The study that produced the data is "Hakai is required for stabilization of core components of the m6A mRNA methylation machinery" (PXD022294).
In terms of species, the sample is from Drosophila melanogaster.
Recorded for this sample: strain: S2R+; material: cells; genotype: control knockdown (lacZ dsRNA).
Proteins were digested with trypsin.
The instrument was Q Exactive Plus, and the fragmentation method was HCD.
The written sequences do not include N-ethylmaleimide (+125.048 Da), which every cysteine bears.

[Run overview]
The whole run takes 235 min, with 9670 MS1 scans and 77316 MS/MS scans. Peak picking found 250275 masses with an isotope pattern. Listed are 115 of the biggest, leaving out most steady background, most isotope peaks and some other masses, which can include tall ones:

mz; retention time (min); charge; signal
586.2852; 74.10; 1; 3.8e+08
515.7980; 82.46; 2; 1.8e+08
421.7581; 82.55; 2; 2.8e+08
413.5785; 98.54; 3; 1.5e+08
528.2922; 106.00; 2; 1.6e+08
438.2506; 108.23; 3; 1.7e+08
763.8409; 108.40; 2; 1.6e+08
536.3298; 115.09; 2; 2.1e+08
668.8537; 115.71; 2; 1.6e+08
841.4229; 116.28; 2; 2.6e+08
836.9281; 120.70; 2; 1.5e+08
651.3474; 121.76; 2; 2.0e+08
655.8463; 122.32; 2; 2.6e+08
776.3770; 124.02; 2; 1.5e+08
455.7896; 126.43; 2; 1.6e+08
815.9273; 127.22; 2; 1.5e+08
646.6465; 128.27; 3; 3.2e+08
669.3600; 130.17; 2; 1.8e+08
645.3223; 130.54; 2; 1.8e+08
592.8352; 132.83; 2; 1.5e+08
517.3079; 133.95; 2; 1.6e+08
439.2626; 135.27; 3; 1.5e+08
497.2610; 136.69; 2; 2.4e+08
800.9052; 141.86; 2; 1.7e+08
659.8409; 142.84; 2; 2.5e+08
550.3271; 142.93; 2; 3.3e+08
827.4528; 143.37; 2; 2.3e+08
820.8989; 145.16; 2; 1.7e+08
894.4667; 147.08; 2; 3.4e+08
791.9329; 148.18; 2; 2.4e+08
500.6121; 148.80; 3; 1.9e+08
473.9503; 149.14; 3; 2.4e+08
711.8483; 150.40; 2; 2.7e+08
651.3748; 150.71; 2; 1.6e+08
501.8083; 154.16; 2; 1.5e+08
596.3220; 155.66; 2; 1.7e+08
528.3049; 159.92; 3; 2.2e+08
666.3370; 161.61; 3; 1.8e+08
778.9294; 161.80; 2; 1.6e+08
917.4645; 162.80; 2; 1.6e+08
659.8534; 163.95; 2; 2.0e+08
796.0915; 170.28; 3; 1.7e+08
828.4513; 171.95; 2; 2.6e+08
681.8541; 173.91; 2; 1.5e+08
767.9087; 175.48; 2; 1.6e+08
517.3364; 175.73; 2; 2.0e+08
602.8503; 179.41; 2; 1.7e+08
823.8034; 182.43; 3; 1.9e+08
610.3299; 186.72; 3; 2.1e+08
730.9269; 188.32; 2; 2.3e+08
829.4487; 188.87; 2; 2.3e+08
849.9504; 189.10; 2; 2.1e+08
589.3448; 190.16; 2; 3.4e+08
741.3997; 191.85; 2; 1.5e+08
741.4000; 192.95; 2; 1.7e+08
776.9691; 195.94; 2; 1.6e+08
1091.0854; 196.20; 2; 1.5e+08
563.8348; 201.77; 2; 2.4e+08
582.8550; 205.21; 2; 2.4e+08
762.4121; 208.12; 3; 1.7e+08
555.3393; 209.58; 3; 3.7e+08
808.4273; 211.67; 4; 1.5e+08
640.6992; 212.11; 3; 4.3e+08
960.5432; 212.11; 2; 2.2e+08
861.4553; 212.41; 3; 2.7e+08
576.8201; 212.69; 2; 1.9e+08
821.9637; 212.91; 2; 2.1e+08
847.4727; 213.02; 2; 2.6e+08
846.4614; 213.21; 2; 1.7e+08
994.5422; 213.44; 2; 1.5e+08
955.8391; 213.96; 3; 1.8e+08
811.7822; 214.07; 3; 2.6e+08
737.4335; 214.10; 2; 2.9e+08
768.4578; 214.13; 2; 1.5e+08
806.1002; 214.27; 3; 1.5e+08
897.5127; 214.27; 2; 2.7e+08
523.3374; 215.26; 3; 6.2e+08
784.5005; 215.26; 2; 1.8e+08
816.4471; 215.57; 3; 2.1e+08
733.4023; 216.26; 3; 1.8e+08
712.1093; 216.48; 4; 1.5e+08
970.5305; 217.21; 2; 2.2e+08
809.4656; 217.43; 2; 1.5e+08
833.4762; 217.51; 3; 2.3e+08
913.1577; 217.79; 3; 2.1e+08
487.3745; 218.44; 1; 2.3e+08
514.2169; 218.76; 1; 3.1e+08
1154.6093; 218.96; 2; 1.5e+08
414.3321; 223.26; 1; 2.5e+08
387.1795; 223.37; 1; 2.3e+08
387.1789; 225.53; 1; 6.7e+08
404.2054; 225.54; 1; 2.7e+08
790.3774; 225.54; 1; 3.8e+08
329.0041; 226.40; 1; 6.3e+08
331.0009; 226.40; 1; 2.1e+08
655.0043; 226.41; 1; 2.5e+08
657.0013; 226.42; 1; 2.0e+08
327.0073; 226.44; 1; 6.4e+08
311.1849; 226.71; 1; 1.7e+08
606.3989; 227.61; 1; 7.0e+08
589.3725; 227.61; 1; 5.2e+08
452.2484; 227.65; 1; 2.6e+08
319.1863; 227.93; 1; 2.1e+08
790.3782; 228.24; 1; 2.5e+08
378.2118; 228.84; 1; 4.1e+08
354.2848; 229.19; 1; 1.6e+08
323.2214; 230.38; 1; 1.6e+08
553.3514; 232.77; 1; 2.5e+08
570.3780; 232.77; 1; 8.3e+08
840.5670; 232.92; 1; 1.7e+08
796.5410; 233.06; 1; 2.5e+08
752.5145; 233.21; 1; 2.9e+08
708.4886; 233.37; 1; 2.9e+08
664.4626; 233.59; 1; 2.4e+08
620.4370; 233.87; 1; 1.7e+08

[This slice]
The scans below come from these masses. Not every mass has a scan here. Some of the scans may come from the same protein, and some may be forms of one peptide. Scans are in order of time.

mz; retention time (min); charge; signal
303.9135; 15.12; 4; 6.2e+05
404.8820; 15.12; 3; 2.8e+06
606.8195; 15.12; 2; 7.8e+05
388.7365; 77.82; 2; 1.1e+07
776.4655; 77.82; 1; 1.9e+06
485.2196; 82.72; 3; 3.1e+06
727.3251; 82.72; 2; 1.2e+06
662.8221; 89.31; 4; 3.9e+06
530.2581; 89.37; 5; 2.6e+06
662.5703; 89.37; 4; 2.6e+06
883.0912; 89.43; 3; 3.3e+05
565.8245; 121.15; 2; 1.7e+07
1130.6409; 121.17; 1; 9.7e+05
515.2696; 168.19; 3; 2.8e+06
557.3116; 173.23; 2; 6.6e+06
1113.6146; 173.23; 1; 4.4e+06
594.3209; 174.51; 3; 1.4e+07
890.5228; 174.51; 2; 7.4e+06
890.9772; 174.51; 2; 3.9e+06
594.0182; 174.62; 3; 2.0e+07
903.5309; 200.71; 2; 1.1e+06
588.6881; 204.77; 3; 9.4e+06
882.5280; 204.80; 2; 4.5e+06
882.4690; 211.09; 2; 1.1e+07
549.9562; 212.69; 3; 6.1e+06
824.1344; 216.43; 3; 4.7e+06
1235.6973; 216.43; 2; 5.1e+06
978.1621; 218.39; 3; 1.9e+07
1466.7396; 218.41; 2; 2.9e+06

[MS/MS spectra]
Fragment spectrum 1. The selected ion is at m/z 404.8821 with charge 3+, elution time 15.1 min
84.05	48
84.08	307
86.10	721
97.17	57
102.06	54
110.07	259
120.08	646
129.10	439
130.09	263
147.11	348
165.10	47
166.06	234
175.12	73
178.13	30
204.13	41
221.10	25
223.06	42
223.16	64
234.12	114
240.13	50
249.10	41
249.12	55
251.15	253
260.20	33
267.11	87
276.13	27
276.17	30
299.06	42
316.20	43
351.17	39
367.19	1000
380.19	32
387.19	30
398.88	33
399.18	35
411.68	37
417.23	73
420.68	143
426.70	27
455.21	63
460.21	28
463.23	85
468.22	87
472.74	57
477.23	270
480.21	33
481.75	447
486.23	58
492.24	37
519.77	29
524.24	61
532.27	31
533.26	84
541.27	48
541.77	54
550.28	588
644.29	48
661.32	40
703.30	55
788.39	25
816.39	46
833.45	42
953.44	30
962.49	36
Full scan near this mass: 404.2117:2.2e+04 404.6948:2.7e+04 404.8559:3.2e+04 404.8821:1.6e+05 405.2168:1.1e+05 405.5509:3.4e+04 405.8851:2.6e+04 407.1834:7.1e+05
Assignments:
- y1 +K, 147.11
- y2 +I, 260.20
- y5++ +RNT, 316.20
- y7 +SD, 833.45
- y7++, 417.23
- y8 +E, 962.49
- y8++, 481.75
- y9++ +H, 550.28
- y9+++, 367.19
- b2 +IH, 251.15
- b3 +E, 380.19
- b7++, 426.70
- b8 +T, 953.44
- b8++, 477.23
- y1-H2O, 129.10
- y1-NH3, 130.09
- y8-H2O++, 472.74
- y9-H2O++, 541.27
- y9-NH3++, 541.77
- b8-H2O++, 468.22
- a2, 223.16
- precursor-H2O+++, 398.88
- internal HE-H2O, 249.10
- internal HE, 267.11
- Imm-E-H2O, 84.05
- Imm-K-NH3, 84.08
- Imm-L/I, 86.10
- Imm-E, 102.06
- Imm-H, 110.07
Ranking:
1. IHESDRNTIK, probability 0.99
From: Exportin-2 (Cse1, Q9XZU1)

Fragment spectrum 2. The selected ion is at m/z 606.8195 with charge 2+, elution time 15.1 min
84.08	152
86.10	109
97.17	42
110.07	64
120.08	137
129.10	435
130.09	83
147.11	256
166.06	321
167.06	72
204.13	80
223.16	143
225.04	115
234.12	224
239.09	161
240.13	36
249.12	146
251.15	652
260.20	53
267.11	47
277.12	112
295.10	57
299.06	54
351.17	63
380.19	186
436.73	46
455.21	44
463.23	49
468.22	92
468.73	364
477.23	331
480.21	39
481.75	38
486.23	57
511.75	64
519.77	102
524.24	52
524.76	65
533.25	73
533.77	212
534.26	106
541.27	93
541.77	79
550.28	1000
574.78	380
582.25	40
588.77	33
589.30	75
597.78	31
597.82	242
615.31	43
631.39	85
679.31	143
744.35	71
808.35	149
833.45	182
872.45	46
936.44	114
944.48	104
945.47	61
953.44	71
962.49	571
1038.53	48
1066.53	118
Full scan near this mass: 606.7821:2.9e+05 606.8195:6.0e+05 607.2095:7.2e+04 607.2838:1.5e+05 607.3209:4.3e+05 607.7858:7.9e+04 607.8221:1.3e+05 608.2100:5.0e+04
The same neutral mass as scan 1, at another charge and at about the same time. Shared peaks include scan 1's b8, b8++, y1, y2, y7, y8, y8++ and y9++.
Assignments:
- y1 +K, 147.11
- y2 +I, 260.20
- y5 +RNT, 631.39
- y7 +SD, 833.45
- y8 +E, 962.49
- y8++, 481.75
- y9++ +H, 550.28
- b2 +IH, 251.15
- b3 +E, 380.19
- b5 +SD, 582.25
- b8 +RNT, 953.44
- b8++, 477.23
- b9 +I, 1066.53
- b9++, 533.77
- y1-H2O, 129.10
- y1-NH3, 130.09
- y8-H2O, 944.48
- y8-NH3, 945.47
- y9-H2O++, 541.27
- y9-NH3++, 541.77
- b8-H2O++, 468.22
- b9-H2O++, 524.76
- a2, 223.16
- a9, 1038.53
- precursor-H2O++, 597.82
- internal HE, 267.11
- Imm-K-NH3, 84.08
- Imm-L/I, 86.10
- Imm-H, 110.07
Ranking:
1. IHESDRNTIK, probability 0.99
From: Exportin-2 (Cse1, Q9XZU1)
Probable co-eluting peptide: FEKEAQEM[+15.9949]GK, 2+, precursor 606.78. Ions: y2 204.13, b2 277.12, y3 351.17, y4 480.21, y6 679.31, y7 808.35, y8 936.44

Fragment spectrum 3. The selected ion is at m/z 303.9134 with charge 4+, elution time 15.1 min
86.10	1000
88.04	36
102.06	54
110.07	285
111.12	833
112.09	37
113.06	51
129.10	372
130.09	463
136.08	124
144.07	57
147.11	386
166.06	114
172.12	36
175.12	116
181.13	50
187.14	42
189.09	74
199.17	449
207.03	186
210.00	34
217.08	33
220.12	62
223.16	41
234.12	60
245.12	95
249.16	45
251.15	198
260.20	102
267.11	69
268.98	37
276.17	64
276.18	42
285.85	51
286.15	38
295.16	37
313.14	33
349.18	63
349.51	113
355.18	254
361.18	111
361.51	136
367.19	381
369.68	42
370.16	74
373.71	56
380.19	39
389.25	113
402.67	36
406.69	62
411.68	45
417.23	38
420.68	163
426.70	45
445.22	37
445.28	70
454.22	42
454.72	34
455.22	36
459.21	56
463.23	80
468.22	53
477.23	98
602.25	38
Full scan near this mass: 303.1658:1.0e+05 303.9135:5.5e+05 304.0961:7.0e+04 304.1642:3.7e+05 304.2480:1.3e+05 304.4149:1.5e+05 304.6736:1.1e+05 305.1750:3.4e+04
The same neutral mass as scan 1, in a different charge state and at about the same time. Recurring here: scan 1's b2, b3, b7++, b8++, y1, y2, y7++ and y9+++.
Assignments:
- y1 +K, 147.11
- y2 +I, 260.20
- y3++ +T, 181.13
- y6++ +DRN, 373.71
- y7++ +S, 417.23
- y9+++ +HE, 367.19
- b2 +IH, 251.15
- b3 +E, 380.19
- b6++ +SDR, 369.68
- b7++ +N, 426.70
- b8++ +T, 477.23
- y1-H2O, 129.10
- y1-NH3, 130.09
- y3-H2O++, 172.12
- b8-H2O++, 468.22
- a2, 223.16
- internal ES-CO, 189.09
- internal ES, 217.08
- internal HE, 267.11
- Imm-L/I, 86.10
- Imm-D, 88.04
- Imm-E, 102.06
- Imm-H, 110.07
- Imm-R-NH3, 112.09
Ranking:
1. IHESDRNTIK, probability 0.99
From: Exportin-2 (Cse1, Q9XZU1)

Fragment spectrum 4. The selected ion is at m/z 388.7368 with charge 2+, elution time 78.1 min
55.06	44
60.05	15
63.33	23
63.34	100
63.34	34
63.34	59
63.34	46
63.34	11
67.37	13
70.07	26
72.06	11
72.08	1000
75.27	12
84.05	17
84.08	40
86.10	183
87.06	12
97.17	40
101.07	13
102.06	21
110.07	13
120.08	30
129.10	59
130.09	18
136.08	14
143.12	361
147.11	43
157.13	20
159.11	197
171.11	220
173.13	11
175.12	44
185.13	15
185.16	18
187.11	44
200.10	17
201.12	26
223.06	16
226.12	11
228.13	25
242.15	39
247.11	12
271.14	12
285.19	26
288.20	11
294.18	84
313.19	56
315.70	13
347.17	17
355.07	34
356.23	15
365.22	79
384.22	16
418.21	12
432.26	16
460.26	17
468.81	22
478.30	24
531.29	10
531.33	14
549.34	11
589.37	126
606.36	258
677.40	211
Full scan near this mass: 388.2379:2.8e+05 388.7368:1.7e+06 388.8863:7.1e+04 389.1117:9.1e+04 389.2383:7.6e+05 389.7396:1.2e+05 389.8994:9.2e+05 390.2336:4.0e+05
Assignments:
- y1 +K, 147.11
- y2 +F, 294.18
- y3 +A, 365.22
- y4 +I, 478.30
- y5 +A, 549.34
- y6 +G, 606.36
- y7 +A, 677.40
- b2 +VA, 171.11
- b3 +G, 228.13
- y1-H2O, 129.10
- y1-NH3, 130.09
- a2, 143.12
- internal AI-CO, 157.13
- internal AI, 185.13
- internal AGA, 200.10
- internal GAI, 242.15
- internal AGAI, 313.19
- Imm-V, 72.08
- Imm-K-NH3, 84.08
- Imm-L/I, 86.10
- Imm-F, 120.08
Ranking:
1. VAGAIAFK, probability 0.99
From: Exportin-2 (Cse1, Q9XZU1)

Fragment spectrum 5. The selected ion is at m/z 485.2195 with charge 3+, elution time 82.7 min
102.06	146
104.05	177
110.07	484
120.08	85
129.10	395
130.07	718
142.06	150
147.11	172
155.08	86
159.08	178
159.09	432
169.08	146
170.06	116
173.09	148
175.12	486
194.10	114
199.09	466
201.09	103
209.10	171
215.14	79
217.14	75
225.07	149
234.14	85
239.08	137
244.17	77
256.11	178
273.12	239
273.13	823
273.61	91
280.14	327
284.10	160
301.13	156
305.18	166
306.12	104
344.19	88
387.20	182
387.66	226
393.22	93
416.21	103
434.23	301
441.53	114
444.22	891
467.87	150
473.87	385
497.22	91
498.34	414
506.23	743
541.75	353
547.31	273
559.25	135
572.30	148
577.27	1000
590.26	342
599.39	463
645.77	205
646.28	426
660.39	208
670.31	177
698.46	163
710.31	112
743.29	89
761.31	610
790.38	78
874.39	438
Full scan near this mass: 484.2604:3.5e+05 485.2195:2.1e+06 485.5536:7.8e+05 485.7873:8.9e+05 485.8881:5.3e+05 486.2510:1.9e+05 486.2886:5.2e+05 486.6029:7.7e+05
Assignments:
- y1 +R, 175.12
- y3 +PD, 387.20
- y3++, 194.10
- y4 +G, 444.22
- y5 +D, 559.25
- y6 +S, 646.28
- y7 +D, 761.31
- y8 +L, 874.39
- y9++ +H, 506.23
- y10++ +A, 541.75
- y11++ +A, 577.27
- y12++ +W, 670.31
- b2 +NW, 301.13
- y2-NH3, 273.12
- y7-H2O, 743.29
- y9-H2O++, 497.22
- b2-NH3, 284.10
- a2, 273.13
- internal GP, 155.08
- internal AH, 209.10
- internal AAH, 280.14
- internal AAHL, 393.22
- Imm-H, 110.07
- Imm-W, 159.09
Ranking:
1. NWAAHLDSDGPDR, probability 0.99
From: Exportin-2 (Cse1, Q9XZU1)

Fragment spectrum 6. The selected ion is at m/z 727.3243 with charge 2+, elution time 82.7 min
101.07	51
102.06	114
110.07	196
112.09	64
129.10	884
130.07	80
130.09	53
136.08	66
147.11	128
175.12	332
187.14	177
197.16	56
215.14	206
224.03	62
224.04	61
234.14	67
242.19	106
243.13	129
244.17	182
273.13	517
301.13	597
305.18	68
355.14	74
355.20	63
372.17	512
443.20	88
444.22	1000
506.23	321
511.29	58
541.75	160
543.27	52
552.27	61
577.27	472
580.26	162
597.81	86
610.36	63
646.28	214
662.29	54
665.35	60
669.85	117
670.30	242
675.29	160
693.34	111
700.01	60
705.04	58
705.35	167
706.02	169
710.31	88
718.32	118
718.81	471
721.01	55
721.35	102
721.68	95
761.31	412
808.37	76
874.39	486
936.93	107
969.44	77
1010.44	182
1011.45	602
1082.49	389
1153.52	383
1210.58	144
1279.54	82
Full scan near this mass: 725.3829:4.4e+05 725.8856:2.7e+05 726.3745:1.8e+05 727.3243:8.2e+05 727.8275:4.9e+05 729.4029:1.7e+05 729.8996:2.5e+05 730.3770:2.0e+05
Same neutral mass as scan 5, in a different charge state and at about the same time. Recurring here: scan 5's y4, y6, y7, y8, y9++, y10++, y11++ and y12++.
Assignments:
- y1 +R, 175.12
- y4 +GPD, 444.22
- y6 +SD, 646.28
- y7 +D, 761.31
- y8 +L, 874.39
- y9 +H, 1011.45
- y9++, 506.23
- y10 +A, 1082.49
- y10++, 541.75
- y11 +A, 1153.52
- y11++, 577.27
- y12++ +W, 670.30
- b2 +NW, 301.13
- b3 +A, 372.17
- b4 +A, 443.20
- b5 +H, 580.26
- b6 +L, 693.34
- b7 +D, 808.37
- b9 +SD, 1010.44
- b12 +GPD, 1279.54
- b3-NH3, 355.14
- a2, 273.13
- a5, 552.27
- a6, 665.35
- precursor-H2O++, 718.32
- precursor-NH3++, 718.81
- Imm-H, 110.07
- Imm-R-NH3, 112.09
Ranking:
1. NWAAHLDSDGPDR, probability 0.99
From: Exportin-2 (Cse1, Q9XZU1)

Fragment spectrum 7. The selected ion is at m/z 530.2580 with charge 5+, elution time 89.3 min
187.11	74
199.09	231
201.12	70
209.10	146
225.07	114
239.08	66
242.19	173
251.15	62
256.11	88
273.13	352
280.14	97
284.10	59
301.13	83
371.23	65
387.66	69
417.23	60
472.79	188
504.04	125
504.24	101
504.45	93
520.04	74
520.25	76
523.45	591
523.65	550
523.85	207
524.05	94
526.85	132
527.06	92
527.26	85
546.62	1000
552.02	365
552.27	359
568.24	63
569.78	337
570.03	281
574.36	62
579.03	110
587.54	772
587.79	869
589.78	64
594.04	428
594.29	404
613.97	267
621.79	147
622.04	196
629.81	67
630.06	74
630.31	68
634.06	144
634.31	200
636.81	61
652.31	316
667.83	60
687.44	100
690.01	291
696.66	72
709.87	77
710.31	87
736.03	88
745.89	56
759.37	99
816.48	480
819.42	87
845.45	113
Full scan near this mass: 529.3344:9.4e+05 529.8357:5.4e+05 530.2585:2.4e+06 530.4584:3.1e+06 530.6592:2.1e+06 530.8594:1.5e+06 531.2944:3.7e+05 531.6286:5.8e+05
Assignments:
- y7++, 417.23
- y14++, 819.42
- y14+++, 546.62
- y16+++ +SD, 613.97
- y17+++ +D, 652.31
- y18+++ +L, 690.01
- y20+++ +AH, 759.37
- b2 +NW, 301.13
- y2-H2O, 242.19
- b2-NH3, 284.10
- a2, 273.13
- precursor-NH3^5, 526.85
- internal AAH, 280.14
- precursor-NH3^5 M+1, 527.06
- precursor-NH3^5 M+2, 527.26
Ranking:
1. NWAAHLDSDGPDRIHESDRNTIK, probability 0.90
From: Exportin-2 (Cse1, Q9XZU1)

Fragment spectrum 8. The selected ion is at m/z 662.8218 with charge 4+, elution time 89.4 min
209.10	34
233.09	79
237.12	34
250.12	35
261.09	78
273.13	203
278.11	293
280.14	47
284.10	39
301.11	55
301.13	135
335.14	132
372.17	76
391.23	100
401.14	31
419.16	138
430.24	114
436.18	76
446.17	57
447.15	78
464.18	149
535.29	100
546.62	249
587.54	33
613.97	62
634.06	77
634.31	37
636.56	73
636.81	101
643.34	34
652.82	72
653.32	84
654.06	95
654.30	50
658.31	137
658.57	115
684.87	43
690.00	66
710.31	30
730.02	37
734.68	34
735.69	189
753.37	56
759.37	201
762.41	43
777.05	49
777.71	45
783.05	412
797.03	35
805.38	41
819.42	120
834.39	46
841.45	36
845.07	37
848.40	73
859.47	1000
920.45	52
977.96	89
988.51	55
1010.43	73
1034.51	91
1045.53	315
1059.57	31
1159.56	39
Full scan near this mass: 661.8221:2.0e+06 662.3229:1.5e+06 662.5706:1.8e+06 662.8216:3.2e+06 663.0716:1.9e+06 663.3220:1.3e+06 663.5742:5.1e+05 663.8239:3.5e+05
Assignments:
- y11++, 684.87
- y14++ +GPD, 819.42
- y14+++, 546.62
- y16++ +SD, 920.45
- y16+++, 613.97
- y17++ +D, 977.96
- y18++ +L, 1034.51
- y18+++, 690.00
- y19+++ +H, 735.69
- y20+++ +A, 759.37
- y21+++ +A, 783.05
- y21++++, 587.54
- y22+++ +W, 845.07
- y22++++, 634.06
- b2 +NW, 301.13
- b3 +A, 372.17
- b9, 1010.43
- b22+++, 834.39
- b2-NH3, 284.10
- a2, 273.13
- precursor-NH3++++, 658.31
- internal AAH, 280.14
- y22++++ M+1, 634.31
- precursor-NH3++++ M+1, 658.57
Ranking:
1. NWAAHLDSDGPDRIHESDRNTIK picked at isotope +1, probability 0.90
From: Exportin-2 (Cse1, Q9XZU1)

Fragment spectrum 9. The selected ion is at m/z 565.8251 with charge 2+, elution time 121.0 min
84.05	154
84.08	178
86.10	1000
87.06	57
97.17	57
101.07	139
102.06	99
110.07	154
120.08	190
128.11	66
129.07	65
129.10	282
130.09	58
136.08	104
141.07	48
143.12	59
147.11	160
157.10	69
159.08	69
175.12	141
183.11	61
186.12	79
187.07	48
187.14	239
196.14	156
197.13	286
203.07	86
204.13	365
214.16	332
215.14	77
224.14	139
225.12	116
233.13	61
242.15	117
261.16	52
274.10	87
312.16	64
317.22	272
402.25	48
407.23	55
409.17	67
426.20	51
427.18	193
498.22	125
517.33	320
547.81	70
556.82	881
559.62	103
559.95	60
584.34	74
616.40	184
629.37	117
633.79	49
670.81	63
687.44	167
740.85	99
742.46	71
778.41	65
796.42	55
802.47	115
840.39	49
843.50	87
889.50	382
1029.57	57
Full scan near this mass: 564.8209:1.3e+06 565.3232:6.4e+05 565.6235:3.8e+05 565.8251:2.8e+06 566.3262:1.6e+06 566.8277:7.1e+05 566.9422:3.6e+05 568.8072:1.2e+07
Assignments:
- y1 +K, 147.11
- y2 +G, 204.13
- y3 +I, 317.22
- y5 +SI, 517.33
- y6 +V, 616.40
- y7 +A, 687.44
- y8 +D, 802.47
- y9 +S, 889.50
- b2 +QL, 242.15
- y1-H2O, 129.10
- y1-NH3, 130.09
- y2-H2O, 186.12
- b2-H2O, 224.14
- b2-NH3, 225.12
- b3-NH3, 312.16
- b4-H2O, 426.20
- b4-NH3, 427.18
- b5-NH3, 498.22
- b8-H2O, 796.42
- a1, 101.07
- a2, 214.16
- precursor-H2O++, 556.82
- internal DA-CO, 159.08
- internal DA, 187.07
- internal SD, 203.07
- internal SDA, 274.10
- Imm-Q-NH3, 84.05
- Imm-K-NH3, 84.08
- Imm-L/I, 86.10
Ranking:
1. QLSDAVSIIGK, probability 0.99
From: Exportin-2 (Cse1, Q9XZU1)

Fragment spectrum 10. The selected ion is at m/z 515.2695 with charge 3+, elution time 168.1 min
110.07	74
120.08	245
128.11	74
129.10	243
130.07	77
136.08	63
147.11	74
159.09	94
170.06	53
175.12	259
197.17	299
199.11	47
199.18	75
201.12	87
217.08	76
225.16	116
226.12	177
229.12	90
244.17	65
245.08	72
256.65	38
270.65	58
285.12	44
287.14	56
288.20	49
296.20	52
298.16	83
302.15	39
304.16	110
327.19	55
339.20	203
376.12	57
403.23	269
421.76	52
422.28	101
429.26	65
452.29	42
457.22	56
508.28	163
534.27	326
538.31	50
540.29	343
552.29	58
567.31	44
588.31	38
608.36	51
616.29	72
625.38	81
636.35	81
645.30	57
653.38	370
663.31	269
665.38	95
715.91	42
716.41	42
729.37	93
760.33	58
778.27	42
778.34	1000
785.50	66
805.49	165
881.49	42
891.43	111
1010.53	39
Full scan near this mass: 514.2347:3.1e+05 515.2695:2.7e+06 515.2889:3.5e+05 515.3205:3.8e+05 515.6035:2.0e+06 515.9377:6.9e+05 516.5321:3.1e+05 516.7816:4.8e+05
Assignments:
- y1 +R, 175.12
- y2 +E, 304.16
- y3 +V, 403.23
- y4 +M, 534.27
- y5 +E, 663.31
- y6 +D, 778.34
- y7 +I, 891.43
- b4, 540.29
- b4++, 270.65
- b5 +L, 653.38
- b5++, 327.19
- b7 +ID, 881.49
- b8 +E, 1010.53
- y2-NH3, 287.14
- y5-H2O, 645.30
- y6-H2O, 760.33
- b2-NH3, 298.16
- b5-NH3, 636.35
- a5, 625.38
- internal ID-CO, 201.12
- internal DE-CO, 217.08
- internal PQ, 226.12
- internal ID, 229.12
- internal DE, 245.08
- internal PQL, 339.20
- internal DEM, 376.12
- internal PQLI, 452.29
- internal PQLID, 567.31
- Imm-W, 159.09
Ranking:
1. KWPQLIDEMVER, probability 0.99
From: Exportin-2 (Cse1, Q9XZU1)

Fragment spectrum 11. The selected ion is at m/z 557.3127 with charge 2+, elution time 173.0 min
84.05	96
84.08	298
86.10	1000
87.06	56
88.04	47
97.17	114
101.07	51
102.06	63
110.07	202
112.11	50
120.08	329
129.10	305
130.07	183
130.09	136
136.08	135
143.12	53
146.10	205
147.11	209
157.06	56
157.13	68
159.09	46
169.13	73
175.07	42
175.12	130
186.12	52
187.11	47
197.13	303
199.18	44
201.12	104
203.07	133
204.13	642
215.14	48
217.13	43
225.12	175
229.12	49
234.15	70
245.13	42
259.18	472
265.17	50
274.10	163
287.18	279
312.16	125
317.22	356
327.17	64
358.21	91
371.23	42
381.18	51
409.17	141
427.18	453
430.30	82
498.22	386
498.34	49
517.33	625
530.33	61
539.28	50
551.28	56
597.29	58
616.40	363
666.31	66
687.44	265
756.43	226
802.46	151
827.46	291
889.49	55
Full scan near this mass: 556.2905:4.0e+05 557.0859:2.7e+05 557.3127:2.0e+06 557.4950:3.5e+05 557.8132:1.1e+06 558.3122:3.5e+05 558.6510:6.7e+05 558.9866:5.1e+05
Relative to scan 9, the neutral mass is about 17.02 Da lighter. Shared peaks include scan 9's y1, y2, y3, y5, y6, y7, y8 and y9. Shifted by that mass: that scan's b2 to 225.12.
Assignments:
- y1 +K, 147.11
- y2 +G, 204.13
- y3 +I, 317.22
- y4 +I, 430.30
- y5 +S, 517.33
- y6 +V, 616.40
- y7 +A, 687.44
- y8 +D, 802.46
- y9 +S, 889.49
- b2 +[-17.0265]-QL, 225.12
- b3 +S, 312.16
- b4 +D, 427.18
- b5 +A, 498.22
- b6 +V, 597.29
- y1-H2O, 129.10
- y1-NH3, 130.09
- y2-H2O, 186.12
- y2-NH3, 187.11
- b4-H2O, 409.17
- b7-H2O, 666.31
- a1, 84.05
- a2, 197.13
- internal SD-CO, 175.07
- internal LS, 201.12
- internal SD, 203.07
- internal SDA, 274.10
- internal AVSI, 371.23
- Imm-K-NH3, 84.08
- Imm-L/I, 86.10
- Imm-D, 88.04
- Imm-Q, 101.07
Ranking:
1. [-17.0265]-QLSDAVSIIGK, probability 0.99
From: Exportin-2 (Cse1, Q9XZU1)

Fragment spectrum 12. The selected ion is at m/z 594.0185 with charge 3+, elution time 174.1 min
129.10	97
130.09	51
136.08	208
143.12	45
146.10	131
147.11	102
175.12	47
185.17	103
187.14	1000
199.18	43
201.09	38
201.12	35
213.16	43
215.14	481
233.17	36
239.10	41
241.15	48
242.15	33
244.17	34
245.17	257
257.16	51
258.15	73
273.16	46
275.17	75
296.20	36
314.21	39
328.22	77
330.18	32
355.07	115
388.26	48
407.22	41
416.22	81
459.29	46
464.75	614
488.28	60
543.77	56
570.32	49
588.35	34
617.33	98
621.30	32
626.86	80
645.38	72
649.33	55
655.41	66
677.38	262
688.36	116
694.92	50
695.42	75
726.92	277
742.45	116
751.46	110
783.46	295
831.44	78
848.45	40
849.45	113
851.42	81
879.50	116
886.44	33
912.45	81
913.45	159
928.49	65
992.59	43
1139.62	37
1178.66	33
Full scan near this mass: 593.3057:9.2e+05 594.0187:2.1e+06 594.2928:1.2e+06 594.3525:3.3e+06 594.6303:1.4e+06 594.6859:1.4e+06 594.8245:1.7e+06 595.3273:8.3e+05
Assignments:
- y1 +K, 147.11
- y2 +Q, 275.17
- y3 +L, 388.26
- y4 +A, 459.29
- y6 +PV, 655.41
- y7 +S, 742.45
- y8 +H, 879.50
- y9 +L, 992.59
- y10 +M[+15.9949], 1139.62
- y10++, 570.32
- y11++ +L, 626.86
- y12++ +T, 677.38
- y13++ +V, 726.92
- y14++ +I, 783.46
- b2 +TL, 215.14
- b3 +I, 328.22
- y1-H2O, 129.10
- y1-NH3, 130.09
- y2-H2O, 257.16
- y2-NH3, 258.15
- y9-NH3++, 488.28
- y12-CH4SO++, 645.38
- y13-CH4SO++, 694.92
- y14-CH4SO++, 751.46
- a2, 187.14
- precursor-NH3+++, 588.35
- internal IV-CO, 185.17
- internal VT, 201.12
- internal IV, 213.16
- internal LQ, 242.15
- internal IVT-H2O, 296.20
- internal IVT, 314.21
- y13-CH4SO++ M+1, 695.42
Ranking:
1. TLIVTLM[+15.9949]LHSPVALQK, probability 0.99
From: Exportin-2 (Cse1, Q9XZU1)

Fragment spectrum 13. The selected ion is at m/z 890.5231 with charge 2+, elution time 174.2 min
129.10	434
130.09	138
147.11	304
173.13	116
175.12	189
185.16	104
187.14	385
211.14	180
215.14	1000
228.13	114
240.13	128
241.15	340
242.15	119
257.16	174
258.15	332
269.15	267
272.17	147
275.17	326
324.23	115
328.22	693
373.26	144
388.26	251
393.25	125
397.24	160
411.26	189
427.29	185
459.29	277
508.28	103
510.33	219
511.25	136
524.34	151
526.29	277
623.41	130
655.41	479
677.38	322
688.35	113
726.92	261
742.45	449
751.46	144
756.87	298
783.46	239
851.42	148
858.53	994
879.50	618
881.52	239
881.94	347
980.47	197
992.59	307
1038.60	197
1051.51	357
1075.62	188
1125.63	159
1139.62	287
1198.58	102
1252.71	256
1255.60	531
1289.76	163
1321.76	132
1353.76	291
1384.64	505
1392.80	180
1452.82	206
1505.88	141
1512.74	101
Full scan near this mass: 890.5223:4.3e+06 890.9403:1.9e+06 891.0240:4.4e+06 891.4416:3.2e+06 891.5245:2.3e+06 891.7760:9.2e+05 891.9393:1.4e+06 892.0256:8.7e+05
The same neutral mass as scan 12, at another charge and at about the same time. Shared peaks include scan 12's y6, y7, y8, y9, y10, y12++, y13++ and y14++.
Assignments:
- y1 +K, 147.11
- y2 +Q, 275.17
- y3 +L, 388.26
- y4 +A, 459.29
- y6 +PV, 655.41
- y7 +S, 742.45
- y8 +H, 879.50
- y9 +L, 992.59
- y10 +M[+15.9949], 1139.62
- y11 +L, 1252.71
- y12 +T, 1353.76
- y12++, 677.38
- y13 +V, 1452.82
- y13++, 726.92
- y14++ +I, 783.46
- b2 +TL, 215.14
- b3 +I, 328.22
- b4 +V, 427.29
- b9, 1038.60
- b10 +S, 1125.63
- b12 +PV, 1321.76
- b13 +A, 1392.80
- b14 +L, 1505.88
- y1-H2O, 129.10
- y1-NH3, 130.09
- y2-H2O, 257.16
- y2-NH3, 258.15
- y10-CH4SO, 1075.62
- y12-CH4SO, 1289.76
- y14-CH4SO++, 751.46
- b5-H2O, 510.33
- b6-H2O, 623.41
- a2, 187.14
- precursor-CH4SO++, 858.53
- precursor-H2O++, 881.52
- internal LQ, 242.15
Ranking:
1. TLIVTLM[+15.9949]LHSPVALQK, probability 0.99
From: Exportin-2 (Cse1, Q9XZU1)

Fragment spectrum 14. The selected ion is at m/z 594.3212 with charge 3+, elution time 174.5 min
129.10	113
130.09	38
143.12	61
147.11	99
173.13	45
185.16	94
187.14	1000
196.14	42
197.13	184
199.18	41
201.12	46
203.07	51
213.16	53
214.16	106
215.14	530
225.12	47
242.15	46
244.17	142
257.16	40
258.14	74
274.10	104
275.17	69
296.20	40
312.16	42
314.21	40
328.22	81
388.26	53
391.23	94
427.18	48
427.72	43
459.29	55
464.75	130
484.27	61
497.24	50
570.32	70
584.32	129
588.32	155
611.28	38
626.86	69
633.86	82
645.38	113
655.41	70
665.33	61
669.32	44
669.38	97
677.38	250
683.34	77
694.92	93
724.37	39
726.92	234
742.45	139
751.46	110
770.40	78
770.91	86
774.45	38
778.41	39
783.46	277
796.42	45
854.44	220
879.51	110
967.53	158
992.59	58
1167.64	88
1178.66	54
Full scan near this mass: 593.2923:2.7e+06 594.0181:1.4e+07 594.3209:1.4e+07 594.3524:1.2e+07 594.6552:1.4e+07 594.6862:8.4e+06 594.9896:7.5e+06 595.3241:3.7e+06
Against scan 9, this peptide measures about 650.31 Da heavier. Recurring here: that scan's b2 and y1. Shifted by that mass: scan 9's y2 to 854.44 (y7 here), y3 to 967.53 (y8 here), y5 to 1167.64 (y10 here).
Assignments:
- y1 +K, 147.11
- y2 +P, 244.17
- y3 +F, 391.23
- y5 +YD, 669.32
- y7 +GK, 854.44
- y7++, 427.72
- y8 +I, 967.53
- y8++, 484.27
- y10 +SI, 1167.64
- y10++, 584.32
- y11++ +V, 633.86
- y12++ +A, 669.38
- y14++ +SD, 770.40
- b2 +QL, 242.15
- y1-H2O, 129.10
- y1-NH3, 130.09
- b2-NH3, 225.12
- b3-NH3, 312.16
- b4-NH3, 427.18
- b5-H2O, 497.24
- b7-H2O, 683.34
- b8-H2O, 796.42
- a2, 214.16
- precursor-H2O+++, 588.32
- internal AVS, 258.14
- internal SDA, 274.10
- internal SII-H2O, 296.20
- internal SII, 314.21
- y14++ M+1, 770.91
Ranking:
1. QLSDAVSIIGKYDFPK, probability 0.99
From: Exportin-2 (Cse1, Q9XZU1)
Probable co-eluting peptide: TLIVTLM[+15.9949]LHSPVALQK, 3+, precursor 594.02. Ions: b2 215.14, y2 275.17, b3 328.22, y3 388.26, y4 459.29, y6 655.41, y7 742.45, y8 879.51, y9 992.59

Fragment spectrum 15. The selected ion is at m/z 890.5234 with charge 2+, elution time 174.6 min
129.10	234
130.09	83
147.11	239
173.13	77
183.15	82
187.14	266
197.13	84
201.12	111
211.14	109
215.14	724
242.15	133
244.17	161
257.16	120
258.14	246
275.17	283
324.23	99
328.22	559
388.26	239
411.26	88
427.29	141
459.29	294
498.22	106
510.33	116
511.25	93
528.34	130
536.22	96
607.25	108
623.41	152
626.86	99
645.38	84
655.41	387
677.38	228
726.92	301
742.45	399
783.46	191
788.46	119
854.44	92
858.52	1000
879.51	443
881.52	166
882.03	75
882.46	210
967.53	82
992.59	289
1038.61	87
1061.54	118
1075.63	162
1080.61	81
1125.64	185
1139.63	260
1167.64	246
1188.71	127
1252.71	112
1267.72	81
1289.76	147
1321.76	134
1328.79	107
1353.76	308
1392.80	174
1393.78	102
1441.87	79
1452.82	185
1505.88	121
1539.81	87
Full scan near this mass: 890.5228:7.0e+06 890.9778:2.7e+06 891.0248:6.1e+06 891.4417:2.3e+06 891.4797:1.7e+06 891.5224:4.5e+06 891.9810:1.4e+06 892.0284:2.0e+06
Same precursor as scan 13 and at about the same time. Recurring here: scan 13's y9, y10, y11, y12, y12++, y13, y13++ and y14++.
Assignments:
- y1 +K, 147.11
- y2 +Q, 275.17
- y3 +L, 388.26
- y4 +A, 459.29
- y6 +PV, 655.41
- y7 +S, 742.45
- y8 +H, 879.51
- y9 +L, 992.59
- y10 +M[+15.9949], 1139.63
- y11 +L, 1252.71
- y11++, 626.86
- y12 +T, 1353.76
- y12++, 677.38
- y13 +V, 1452.82
- y13++, 726.92
- y14++ +I, 783.46
- b2 +TL, 215.14
- b3 +I, 328.22
- b4 +V, 427.29
- b5 +T, 528.34
- b7 +LM[+15.9949], 788.46
- b9 +LH, 1038.61
- b10 +S, 1125.64
- b12 +PV, 1321.76
- b13 +A, 1392.80
- b14 +L, 1505.88
- y1-H2O, 129.10
- y1-NH3, 130.09
- y2-H2O, 257.16
- y2-NH3, 258.14
- y10-CH4SO, 1075.63
- y11-CH4SO, 1188.71
- y12-CH4SO, 1289.76
- y12-CH4SO++, 645.38
- b2-H2O, 197.13
- b5-H2O, 510.33
- b6-H2O, 623.41
- b13-CH4SO, 1328.79
- b14-CH4SO, 1441.87
- a2, 187.14
- precursor-CH4SO++, 858.52
- precursor-H2O++, 881.52
- internal VT-CO, 173.13
- internal VT, 201.12
- internal LQ, 242.15
Ranking:
1. TLIVTLM[+15.9949]LHSPVALQK, probability 0.99
From: Exportin-2 (Cse1, Q9XZU1)

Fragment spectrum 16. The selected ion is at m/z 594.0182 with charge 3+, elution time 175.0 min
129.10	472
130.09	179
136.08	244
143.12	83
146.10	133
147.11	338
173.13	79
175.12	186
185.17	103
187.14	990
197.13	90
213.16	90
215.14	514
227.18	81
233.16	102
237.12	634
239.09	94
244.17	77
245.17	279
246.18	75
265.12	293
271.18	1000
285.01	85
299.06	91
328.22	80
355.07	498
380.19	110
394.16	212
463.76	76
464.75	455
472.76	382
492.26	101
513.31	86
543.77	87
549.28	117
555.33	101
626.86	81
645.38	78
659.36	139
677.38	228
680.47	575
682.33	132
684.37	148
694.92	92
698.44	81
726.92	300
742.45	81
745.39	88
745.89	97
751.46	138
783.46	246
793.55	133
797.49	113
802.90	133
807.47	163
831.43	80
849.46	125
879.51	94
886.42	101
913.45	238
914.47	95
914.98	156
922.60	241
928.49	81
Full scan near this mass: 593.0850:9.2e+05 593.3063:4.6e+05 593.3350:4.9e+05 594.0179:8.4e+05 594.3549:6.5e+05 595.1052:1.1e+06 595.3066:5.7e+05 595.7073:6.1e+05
The same neutral mass as scan 15, at another charge and at about the same time. The peaks in common include that scan's b3, y1, y7, y8, y11++, y12++, y13++ and y14++.
Assignments:
- y1 +K, 147.11
- y7, 742.45
- y8 +H, 879.51
- y11++ +LM[+15.9949]L, 626.86
- y12++ +T, 677.38
- y13++ +V, 726.92
- y14++ +I, 783.46
- b2 +TL, 215.14
- b3 +I, 328.22
- y1-H2O, 129.10
- y1-NH3, 130.09
- y12-CH4SO++, 645.38
- y13-CH4SO++, 694.92
- y14-CH4SO++, 751.46
- b2-H2O, 197.13
- a2, 187.14
Ranking:
1. TLIVTLM[+15.9949]LHSPVALQK, probability 0.90
From: Exportin-2 (Cse1, Q9XZU1)

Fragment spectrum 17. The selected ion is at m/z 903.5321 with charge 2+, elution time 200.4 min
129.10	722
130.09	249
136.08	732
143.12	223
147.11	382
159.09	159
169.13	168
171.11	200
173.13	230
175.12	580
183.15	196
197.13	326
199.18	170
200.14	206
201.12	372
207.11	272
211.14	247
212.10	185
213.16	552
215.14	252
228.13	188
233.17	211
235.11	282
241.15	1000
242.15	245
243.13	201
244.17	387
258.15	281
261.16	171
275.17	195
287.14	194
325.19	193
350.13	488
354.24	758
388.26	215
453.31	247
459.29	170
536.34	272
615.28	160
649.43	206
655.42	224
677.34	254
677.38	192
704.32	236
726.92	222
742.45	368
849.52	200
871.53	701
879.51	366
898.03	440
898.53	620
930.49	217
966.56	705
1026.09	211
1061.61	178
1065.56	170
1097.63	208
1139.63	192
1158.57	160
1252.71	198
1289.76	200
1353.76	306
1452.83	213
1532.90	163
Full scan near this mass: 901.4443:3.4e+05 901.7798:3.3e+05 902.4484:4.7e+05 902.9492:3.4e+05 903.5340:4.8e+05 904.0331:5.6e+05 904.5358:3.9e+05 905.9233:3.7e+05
Compared with scan 12, the neutral mass is about 26.02 Da heavier. The peaks in common include that scan's y3, y4, y6, y7, y8, y10, y12++ and y13++. Shifted by that mass: that scan's b2 to 241.15, b3 to 354.24.
Assignments:
- y1 +K, 147.11
- y2 +Q, 275.17
- y3 +L, 388.26
- y4 +A, 459.29
- y6 +PV, 655.42
- y7 +S, 742.45
- y8 +H, 879.51
- y10 +M[+15.9949]L, 1139.63
- y11 +L, 1252.71
- y12 +T, 1353.76
- y12++, 677.38
- y13 +V, 1452.83
- y13++, 726.92
- b2 +[+26.0157]-TL, 241.15
- b3 +I, 354.24
- b4 +V, 453.31
- y1-H2O, 129.10
- y1-NH3, 130.09
- y2-NH3, 258.15
- y12-CH4SO, 1289.76
- b5-H2O, 536.34
- b6-H2O, 649.43
- a2, 213.16
- precursor-CH4SO++, 871.53
Ranking:
1. [+26.0157]-TLIVTLM[+15.9949]LHSPVALQK, probability 0.75
From: Exportin-2 (Cse1, Q9XZU1), if the peptide is right

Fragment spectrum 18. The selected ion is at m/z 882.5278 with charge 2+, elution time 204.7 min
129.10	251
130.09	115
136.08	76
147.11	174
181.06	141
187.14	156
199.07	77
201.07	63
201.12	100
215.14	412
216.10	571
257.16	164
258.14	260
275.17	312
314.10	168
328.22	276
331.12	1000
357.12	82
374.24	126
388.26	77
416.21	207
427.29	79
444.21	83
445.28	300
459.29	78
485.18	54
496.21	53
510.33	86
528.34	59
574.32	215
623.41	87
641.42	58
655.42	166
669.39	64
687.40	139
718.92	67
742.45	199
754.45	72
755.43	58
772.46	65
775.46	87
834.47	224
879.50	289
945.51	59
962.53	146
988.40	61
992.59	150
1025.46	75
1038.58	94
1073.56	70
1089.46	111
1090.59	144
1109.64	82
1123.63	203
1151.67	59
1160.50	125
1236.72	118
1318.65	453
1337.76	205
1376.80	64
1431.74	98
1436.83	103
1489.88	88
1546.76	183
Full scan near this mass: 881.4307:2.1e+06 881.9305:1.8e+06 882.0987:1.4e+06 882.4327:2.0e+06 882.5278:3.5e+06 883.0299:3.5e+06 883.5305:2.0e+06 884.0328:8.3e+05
Compared with scan 13, this peptide measures about 15.99 Da lighter. The peaks in common include scan 13's y1, y2, y3, y4, y6, y7, y8 and y9. Shifted by that mass: that scan's b10 to 1109.64, b13 to 1376.80, b14 to 1489.88, y10 to 1123.63, y11 to 1236.72.
Assignments:
- y1 +K, 147.11
- y2 +Q, 275.17
- y3 +L, 388.26
- y4 +A, 459.29
- y6 +PV, 655.42
- y7 +S, 742.45
- y8 +H, 879.50
- y9 +L, 992.59
- y10 +M, 1123.63
- y11 +L, 1236.72
- y12 +T, 1337.76
- y12++, 669.39
- y13 +V, 1436.83
- y13++, 718.92
- y14++ +I, 775.46
- b2 +TL, 215.14
- b3 +I, 328.22
- b4 +V, 427.29
- b5 +T, 528.34
- b6 +L, 641.42
- b7 +M, 772.46
- b10 +LHS, 1109.64
- b13 +PVA, 1376.80
- b14 +L, 1489.88
- y1-H2O, 129.10
- y1-NH3, 130.09
- y2-H2O, 257.16
- y2-NH3, 258.14
- b5-H2O, 510.33
- b6-H2O, 623.41
- b7-H2O, 754.45
- a2, 187.14
- internal VT, 201.12
Ranking:
1. TLIVTLMLHSPVALQK, probability 0.99
From: Exportin-2 (Cse1, Q9XZU1)
Probable co-eluting peptide: SQDICQQFLEAVQK, 2+, precursor 881.43. Ions: b2 216.10, b3 331.12, y3 374.24, b4 444.21, y4 445.28, y5 574.32, y6 687.40, y7 834.47, y8 962.53, y9 1090.59, y10 1318.65, y11 1431.74, y12 1546.76

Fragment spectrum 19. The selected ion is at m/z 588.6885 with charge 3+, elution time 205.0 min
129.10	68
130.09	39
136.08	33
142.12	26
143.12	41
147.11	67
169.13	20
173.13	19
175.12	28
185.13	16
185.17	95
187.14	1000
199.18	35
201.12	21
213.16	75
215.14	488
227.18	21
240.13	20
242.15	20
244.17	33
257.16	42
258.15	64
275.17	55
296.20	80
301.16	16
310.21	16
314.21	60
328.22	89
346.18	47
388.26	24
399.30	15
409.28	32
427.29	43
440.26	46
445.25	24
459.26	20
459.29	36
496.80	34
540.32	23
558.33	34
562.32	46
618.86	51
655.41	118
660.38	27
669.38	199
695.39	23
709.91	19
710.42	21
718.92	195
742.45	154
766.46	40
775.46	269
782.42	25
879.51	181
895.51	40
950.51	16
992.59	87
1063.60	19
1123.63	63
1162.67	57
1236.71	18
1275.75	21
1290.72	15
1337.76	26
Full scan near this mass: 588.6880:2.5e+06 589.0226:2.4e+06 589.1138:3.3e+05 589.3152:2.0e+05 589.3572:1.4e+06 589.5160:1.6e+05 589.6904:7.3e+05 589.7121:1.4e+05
The same neutral mass as scan 18, at another charge and at about the same time. The peaks in common include that scan's y8, y9, y10, y11, y12, y12++, y13++ and y14++.
Assignments:
- y1 +K, 147.11
- y2 +Q, 275.17
- y3 +L, 388.26
- y4 +A, 459.29
- y6 +PV, 655.41
- y7 +S, 742.45
- y8 +H, 879.51
- y8++, 440.26
- y9 +L, 992.59
- y9++, 496.80
- y10 +M, 1123.63
- y10++, 562.32
- y11 +L, 1236.71
- y11++, 618.86
- y12 +T, 1337.76
- y12++, 669.38
- y13++ +V, 718.92
- y14++ +I, 775.46
- b2 +TL, 215.14
- b3 +I, 328.22
- b4 +V, 427.29
- y1-H2O, 129.10
- y1-NH3, 130.09
- y2-H2O, 257.16
- y2-NH3, 258.15
- y12-H2O++, 660.38
- y13-H2O++, 709.91
- y14-H2O++, 766.46
- b3-H2O, 310.21
- b4-H2O, 409.28
- a2, 187.14
- a4, 399.30
- internal VT-CO, 173.13
- internal AL, 185.13
- internal IV-CO, 185.17
- internal LI-CO, 199.18
- internal VT, 201.12
- internal IV, 213.16
- internal LI, 227.18
- internal LQ, 242.15
- internal IVT-H2O, 296.20
- internal IVT, 314.21
- internal TLM, 346.18
- internal VTLM, 445.25
- internal TLML, 459.26
- y13-H2O++ M+1, 710.42
Ranking:
1. TLIVTLMLHSPVALQK, probability 0.99
From: Exportin-2 (Cse1, Q9XZU1)

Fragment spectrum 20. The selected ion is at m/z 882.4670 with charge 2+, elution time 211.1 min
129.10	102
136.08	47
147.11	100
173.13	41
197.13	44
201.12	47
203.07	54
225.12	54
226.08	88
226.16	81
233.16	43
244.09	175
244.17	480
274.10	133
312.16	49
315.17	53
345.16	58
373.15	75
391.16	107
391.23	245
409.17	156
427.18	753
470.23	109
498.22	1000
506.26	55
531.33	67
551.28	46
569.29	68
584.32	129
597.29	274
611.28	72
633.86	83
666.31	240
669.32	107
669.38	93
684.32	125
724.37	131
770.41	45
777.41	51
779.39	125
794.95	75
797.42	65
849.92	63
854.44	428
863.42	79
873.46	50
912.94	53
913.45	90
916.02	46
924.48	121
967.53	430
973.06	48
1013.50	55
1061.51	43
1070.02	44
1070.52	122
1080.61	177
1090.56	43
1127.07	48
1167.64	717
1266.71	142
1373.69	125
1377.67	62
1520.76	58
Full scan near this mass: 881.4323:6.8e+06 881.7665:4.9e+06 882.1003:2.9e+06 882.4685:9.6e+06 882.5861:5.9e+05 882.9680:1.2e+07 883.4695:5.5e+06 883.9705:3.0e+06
Relative to scan 14, the neutral mass is about 17.02 Da lighter. The peaks in common include that scan's y3, y5, y7, y10, y10++, y11++, y12++ and y14++. Moved by the same mass: scan 14's b2 to 225.12.
Assignments:
- y1 +K, 147.11
- y2 +P, 244.17
- y3 +F, 391.23
- y4 +D, 506.26
- y5 +Y, 669.32
- y7 +GK, 854.44
- y9 +II, 1080.61
- y10 +S, 1167.64
- y10++, 584.32
- y11 +V, 1266.71
- y11++, 633.86
- y12++ +A, 669.38
- y14++ +SD, 770.41
- b2 +[-17.0265]-QL, 225.12
- b3 +S, 312.16
- b4 +D, 427.18
- b5 +A, 498.22
- b6 +V, 597.29
- b7 +S, 684.32
- b13, 1373.69
- b14 +F, 1520.76
- y1-H2O, 129.10
- y2-H2O, 226.16
- b4-H2O, 409.17
- b7-H2O, 666.31
- b8-H2O, 779.39
- a2, 197.13
- a5, 470.23
- a6, 569.29
- precursor-H2O++, 873.46
- internal LS-CO, 173.13
- internal LS, 201.12
- internal SD, 203.07
- internal SDA, 274.10
- Imm-Y, 136.08
Ranking:
1. [-17.0265]-QLSDAVSIIGKYDFPK, probability 0.99
From: Exportin-2 (Cse1, Q9XZU1)

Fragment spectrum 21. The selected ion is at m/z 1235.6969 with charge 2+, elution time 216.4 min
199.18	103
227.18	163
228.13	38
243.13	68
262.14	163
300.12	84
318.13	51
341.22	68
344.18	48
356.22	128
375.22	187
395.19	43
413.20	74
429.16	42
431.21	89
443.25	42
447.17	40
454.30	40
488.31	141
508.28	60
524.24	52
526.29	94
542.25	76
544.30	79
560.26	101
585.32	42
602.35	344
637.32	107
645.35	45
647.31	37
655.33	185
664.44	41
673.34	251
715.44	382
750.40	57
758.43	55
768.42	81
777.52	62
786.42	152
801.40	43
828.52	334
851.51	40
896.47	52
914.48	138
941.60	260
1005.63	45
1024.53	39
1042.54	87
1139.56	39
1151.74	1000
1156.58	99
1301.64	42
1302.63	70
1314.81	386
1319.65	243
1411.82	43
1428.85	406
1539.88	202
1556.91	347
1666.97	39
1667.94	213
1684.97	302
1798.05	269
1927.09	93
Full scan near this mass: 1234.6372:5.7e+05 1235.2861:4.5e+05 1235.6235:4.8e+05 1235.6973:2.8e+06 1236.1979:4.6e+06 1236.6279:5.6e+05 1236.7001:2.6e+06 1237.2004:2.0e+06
Assignments:
- y2 +DK, 262.14
- y3 +I, 375.22
- y4 +L, 488.31
- y5 +N, 602.35
- y6 +L, 715.44
- y7 +L, 828.52
- y8 +L, 941.60
- y10 +PI, 1151.74
- y11 +Y, 1314.81
- y12 +N, 1428.85
- y13 +Q, 1556.91
- y14 +Q, 1684.97
- y15 +L, 1798.05
- y16 +E, 1927.09
- b2 +LL, 227.18
- b3 +E, 356.22
- b4 +S, 443.25
- b5 +T, 544.30
- b6 +E, 673.34
- b7 +L, 786.42
- b8 +Q, 914.48
- b9 +Q, 1042.54
- b10 +N, 1156.58
- b11 +Y, 1319.65
- y5-NH3, 585.32
- y12-NH3, 1411.82
- y13-NH3, 1539.88
- y14-H2O, 1666.97
- y14-NH3, 1667.94
- b5-H2O, 526.29
- b6-H2O, 655.33
- b7-H2O, 768.42
- b8-H2O, 896.47
- b9-H2O, 1024.53
- b10-NH3, 1139.56
- b11-H2O, 1301.64
- b11-NH3, 1302.63
- a2, 199.18
- a6, 645.35
- a7, 758.43
- internal LN, 228.13
- internal LE, 243.13
- internal EST-H2O, 300.12
- internal EST, 318.13
- internal LLN, 341.22
- internal TEL, 344.18
- internal LEST, 431.21
- internal ESTE, 447.17
- internal LLLN, 454.30
- internal PILLLN, 664.44
Ranking:
1. LLESTELQQNYPILLLNLIDK, probability 0.99
From: Exportin-2 (Cse1, Q9XZU1)

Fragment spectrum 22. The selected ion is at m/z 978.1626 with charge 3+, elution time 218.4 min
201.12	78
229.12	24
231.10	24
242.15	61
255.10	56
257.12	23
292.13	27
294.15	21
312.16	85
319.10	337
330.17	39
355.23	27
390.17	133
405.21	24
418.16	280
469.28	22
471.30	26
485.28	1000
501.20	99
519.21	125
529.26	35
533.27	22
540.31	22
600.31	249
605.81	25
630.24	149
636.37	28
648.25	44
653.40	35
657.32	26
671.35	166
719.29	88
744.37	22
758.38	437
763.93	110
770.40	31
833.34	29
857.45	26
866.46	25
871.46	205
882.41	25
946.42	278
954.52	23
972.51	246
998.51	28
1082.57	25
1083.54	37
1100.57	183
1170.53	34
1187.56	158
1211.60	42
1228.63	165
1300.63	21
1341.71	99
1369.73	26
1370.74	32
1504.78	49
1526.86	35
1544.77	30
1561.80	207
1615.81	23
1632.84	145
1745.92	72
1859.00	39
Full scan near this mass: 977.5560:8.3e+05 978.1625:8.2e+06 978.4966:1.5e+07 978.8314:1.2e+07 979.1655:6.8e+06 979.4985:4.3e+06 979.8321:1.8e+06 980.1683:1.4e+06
Assignments:
- y4, 485.28
- y5 +D, 600.31
- y6 +A, 671.35
- y7 +S, 758.38
- y8 +L, 871.46
- y9 +T, 972.51
- y10 +Q, 1100.57
- y11 +Q, 1228.63
- y12 +L, 1341.71
- y13 +Y, 1504.78
- y14 +G, 1561.80
- y15 +A, 1632.84
- y16 +L, 1745.92
- y17 +L, 1859.00
- b2 +[+42.0106]-M[+15.9949]E, 319.10
- b3 +V, 418.16
- b4 +T, 519.21
- b5 +E, 648.25
- b6 +A, 719.29
- b7 +N, 833.34
- b8 +L, 946.42
- b10 +QL, 1187.56
- b11 +L, 1300.63
- y10-H2O, 1082.57
- y10-NH3, 1083.54
- y11-NH3, 1211.60
- y11-H2O++, 605.81
- y13-NH3++, 744.37
- y14-NH3, 1544.77
- y15-NH3, 1615.81
- b2-CH4SO, 255.10
- b4-H2O, 501.20
- b5-H2O, 630.24
- b8-CH4SO, 882.41
- b10-NH3, 1170.53
- a3, 390.17
- internal VT, 201.12
- internal EV, 229.12
- internal TE, 231.10
- internal LQ, 242.15
- internal QQ, 257.12
- internal AGY, 292.13
- internal EVT-H2O, 312.16
- internal EVT, 330.17
- internal LQL, 355.23
- internal YLQ, 405.21
- internal NLQL, 469.28
- internal YLQQ, 533.27
Ranking:
1. [+42.0106]-M[+15.9949]EVTEANLQLLAGYLQQTLSADPNVR, probability 0.99
From: Exportin-2 (Cse1, Q9XZU1)

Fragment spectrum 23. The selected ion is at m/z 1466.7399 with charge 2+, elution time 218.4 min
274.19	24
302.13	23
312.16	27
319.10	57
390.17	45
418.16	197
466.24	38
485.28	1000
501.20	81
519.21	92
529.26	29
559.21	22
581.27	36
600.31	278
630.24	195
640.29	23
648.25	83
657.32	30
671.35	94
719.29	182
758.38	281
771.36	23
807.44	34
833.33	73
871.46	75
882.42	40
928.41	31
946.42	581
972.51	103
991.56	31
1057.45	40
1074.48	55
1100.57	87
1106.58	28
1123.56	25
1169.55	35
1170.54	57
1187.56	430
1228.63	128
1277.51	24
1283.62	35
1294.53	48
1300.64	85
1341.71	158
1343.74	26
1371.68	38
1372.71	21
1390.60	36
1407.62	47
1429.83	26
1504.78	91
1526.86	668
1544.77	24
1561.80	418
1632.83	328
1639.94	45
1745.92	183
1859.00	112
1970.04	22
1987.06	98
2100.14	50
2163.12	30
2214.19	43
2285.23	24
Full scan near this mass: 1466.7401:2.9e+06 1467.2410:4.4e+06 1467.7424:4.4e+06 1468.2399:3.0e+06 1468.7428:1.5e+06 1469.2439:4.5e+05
Same neutral mass as scan 22, in a different charge state and at about the same time. Recurring here: scan 22's y10, y11, y12, y13, y14, y15, y16 and y17.
Assignments:
- y2 +VR, 274.19
- y4 +PN, 485.28
- y5 +D, 600.31
- y6 +A, 671.35
- y7 +S, 758.38
- y8 +L, 871.46
- y9 +T, 972.51
- y10 +Q, 1100.57
- y11 +Q, 1228.63
- y12 +L, 1341.71
- y13 +Y, 1504.78
- y14 +G, 1561.80
- y15 +A, 1632.83
- y16 +L, 1745.92
- y17 +L, 1859.00
- y18 +Q, 1987.06
- y19 +L, 2100.14
- y20 +N, 2214.19
- y21 +A, 2285.23
- b2 +[+42.0106]-M[+15.9949]E, 319.10
- b3 +V, 418.16
- b4 +T, 519.21
- b5 +E, 648.25
- b6 +A, 719.29
- b7 +N, 833.33
- b8 +L, 946.42
- b9 +Q, 1074.48
- b10 +L, 1187.56
- b11 +L, 1300.64
- b12 +A, 1371.68
- y14-NH3, 1544.77
- y18-NH3, 1970.04
- b4-H2O, 501.20
- b5-H2O, 630.24
- b8-CH4SO, 882.42
- b8-H2O, 928.41
- b9-NH3, 1057.45
- b10-CH4SO, 1123.56
- b10-H2O, 1169.55
- b10-NH3, 1170.54
- b11-NH3, 1283.62
- a3, 390.17
- internal TEA, 302.13
Ranking:
1. [+42.0106]-M[+15.9949]EVTEANLQLLAGYLQQTLSADPNVR, probability 0.99
From: Exportin-2 (Cse1, Q9XZU1)

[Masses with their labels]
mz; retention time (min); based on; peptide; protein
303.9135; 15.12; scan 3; IHESDRNTIK; Cse1
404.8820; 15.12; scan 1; IHESDRNTIK; Cse1
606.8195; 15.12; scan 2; IHESDRNTIK; Cse1
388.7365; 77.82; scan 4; VAGAIAFK; Cse1
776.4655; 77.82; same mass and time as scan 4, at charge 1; VAGAIAFK; Cse1
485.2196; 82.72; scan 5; NWAAHLDSDGPDR; Cse1
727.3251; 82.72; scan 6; NWAAHLDSDGPDR; Cse1
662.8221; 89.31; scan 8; NWAAHLDSDGPDRIHESDRNTIK picked at isotope +1; Cse1
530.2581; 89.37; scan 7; NWAAHLDSDGPDRIHESDRNTIK; Cse1
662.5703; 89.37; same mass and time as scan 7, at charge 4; NWAAHLDSDGPDRIHESDRNTIK; Cse1
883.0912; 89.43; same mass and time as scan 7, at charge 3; NWAAHLDSDGPDRIHESDRNTIK; Cse1
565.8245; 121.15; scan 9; QLSDAVSIIGK; Cse1
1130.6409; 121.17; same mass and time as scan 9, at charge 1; QLSDAVSIIGK; Cse1
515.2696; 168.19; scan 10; KWPQLIDEMVER; Cse1
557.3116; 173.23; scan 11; [-17.0265]-QLSDAVSIIGK; Cse1
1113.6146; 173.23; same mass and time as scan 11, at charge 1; [-17.0265]-QLSDAVSIIGK; Cse1
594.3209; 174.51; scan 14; QLSDAVSIIGKYDFPK; Cse1
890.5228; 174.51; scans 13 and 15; TLIVTLM[+15.9949]LHSPVALQK; Cse1
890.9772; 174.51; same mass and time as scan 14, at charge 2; QLSDAVSIIGKYDFPK; Cse1
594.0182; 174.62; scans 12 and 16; TLIVTLM[+15.9949]LHSPVALQK; Cse1
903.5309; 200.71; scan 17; [+26.0157]-TLIVTLM[+15.9949]LHSPVALQK (uncertain); Cse1, if the peptide is right
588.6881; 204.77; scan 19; TLIVTLMLHSPVALQK; Cse1
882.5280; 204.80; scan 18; TLIVTLMLHSPVALQK; Cse1
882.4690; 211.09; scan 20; [-17.0265]-QLSDAVSIIGKYDFPK; Cse1
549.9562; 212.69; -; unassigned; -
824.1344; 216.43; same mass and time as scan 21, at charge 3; LLESTELQQNYPILLLNLIDK; Cse1
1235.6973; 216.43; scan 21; LLESTELQQNYPILLLNLIDK; Cse1
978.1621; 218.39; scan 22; [+42.0106]-M[+15.9949]EVTEANLQLLAGYLQQTLSADPNVR; Cse1
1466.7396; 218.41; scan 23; [+42.0106]-M[+15.9949]EVTEANLQLLAGYLQQTLSADPNVR; Cse1

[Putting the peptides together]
- Scans 1, 2, 3, 4, 5, 6, 7, 8, 9, 10, 11, 12, 13, 14, 15, 16, 18, 19, 20, 21, 22 and 23: 10 peptides of Exportin-2 (Cse1, Q9XZU1). These scans cover residues 1-26, 32-52, 61-68 and 74-140 of its 975 residues. Scan 17 may belong here too.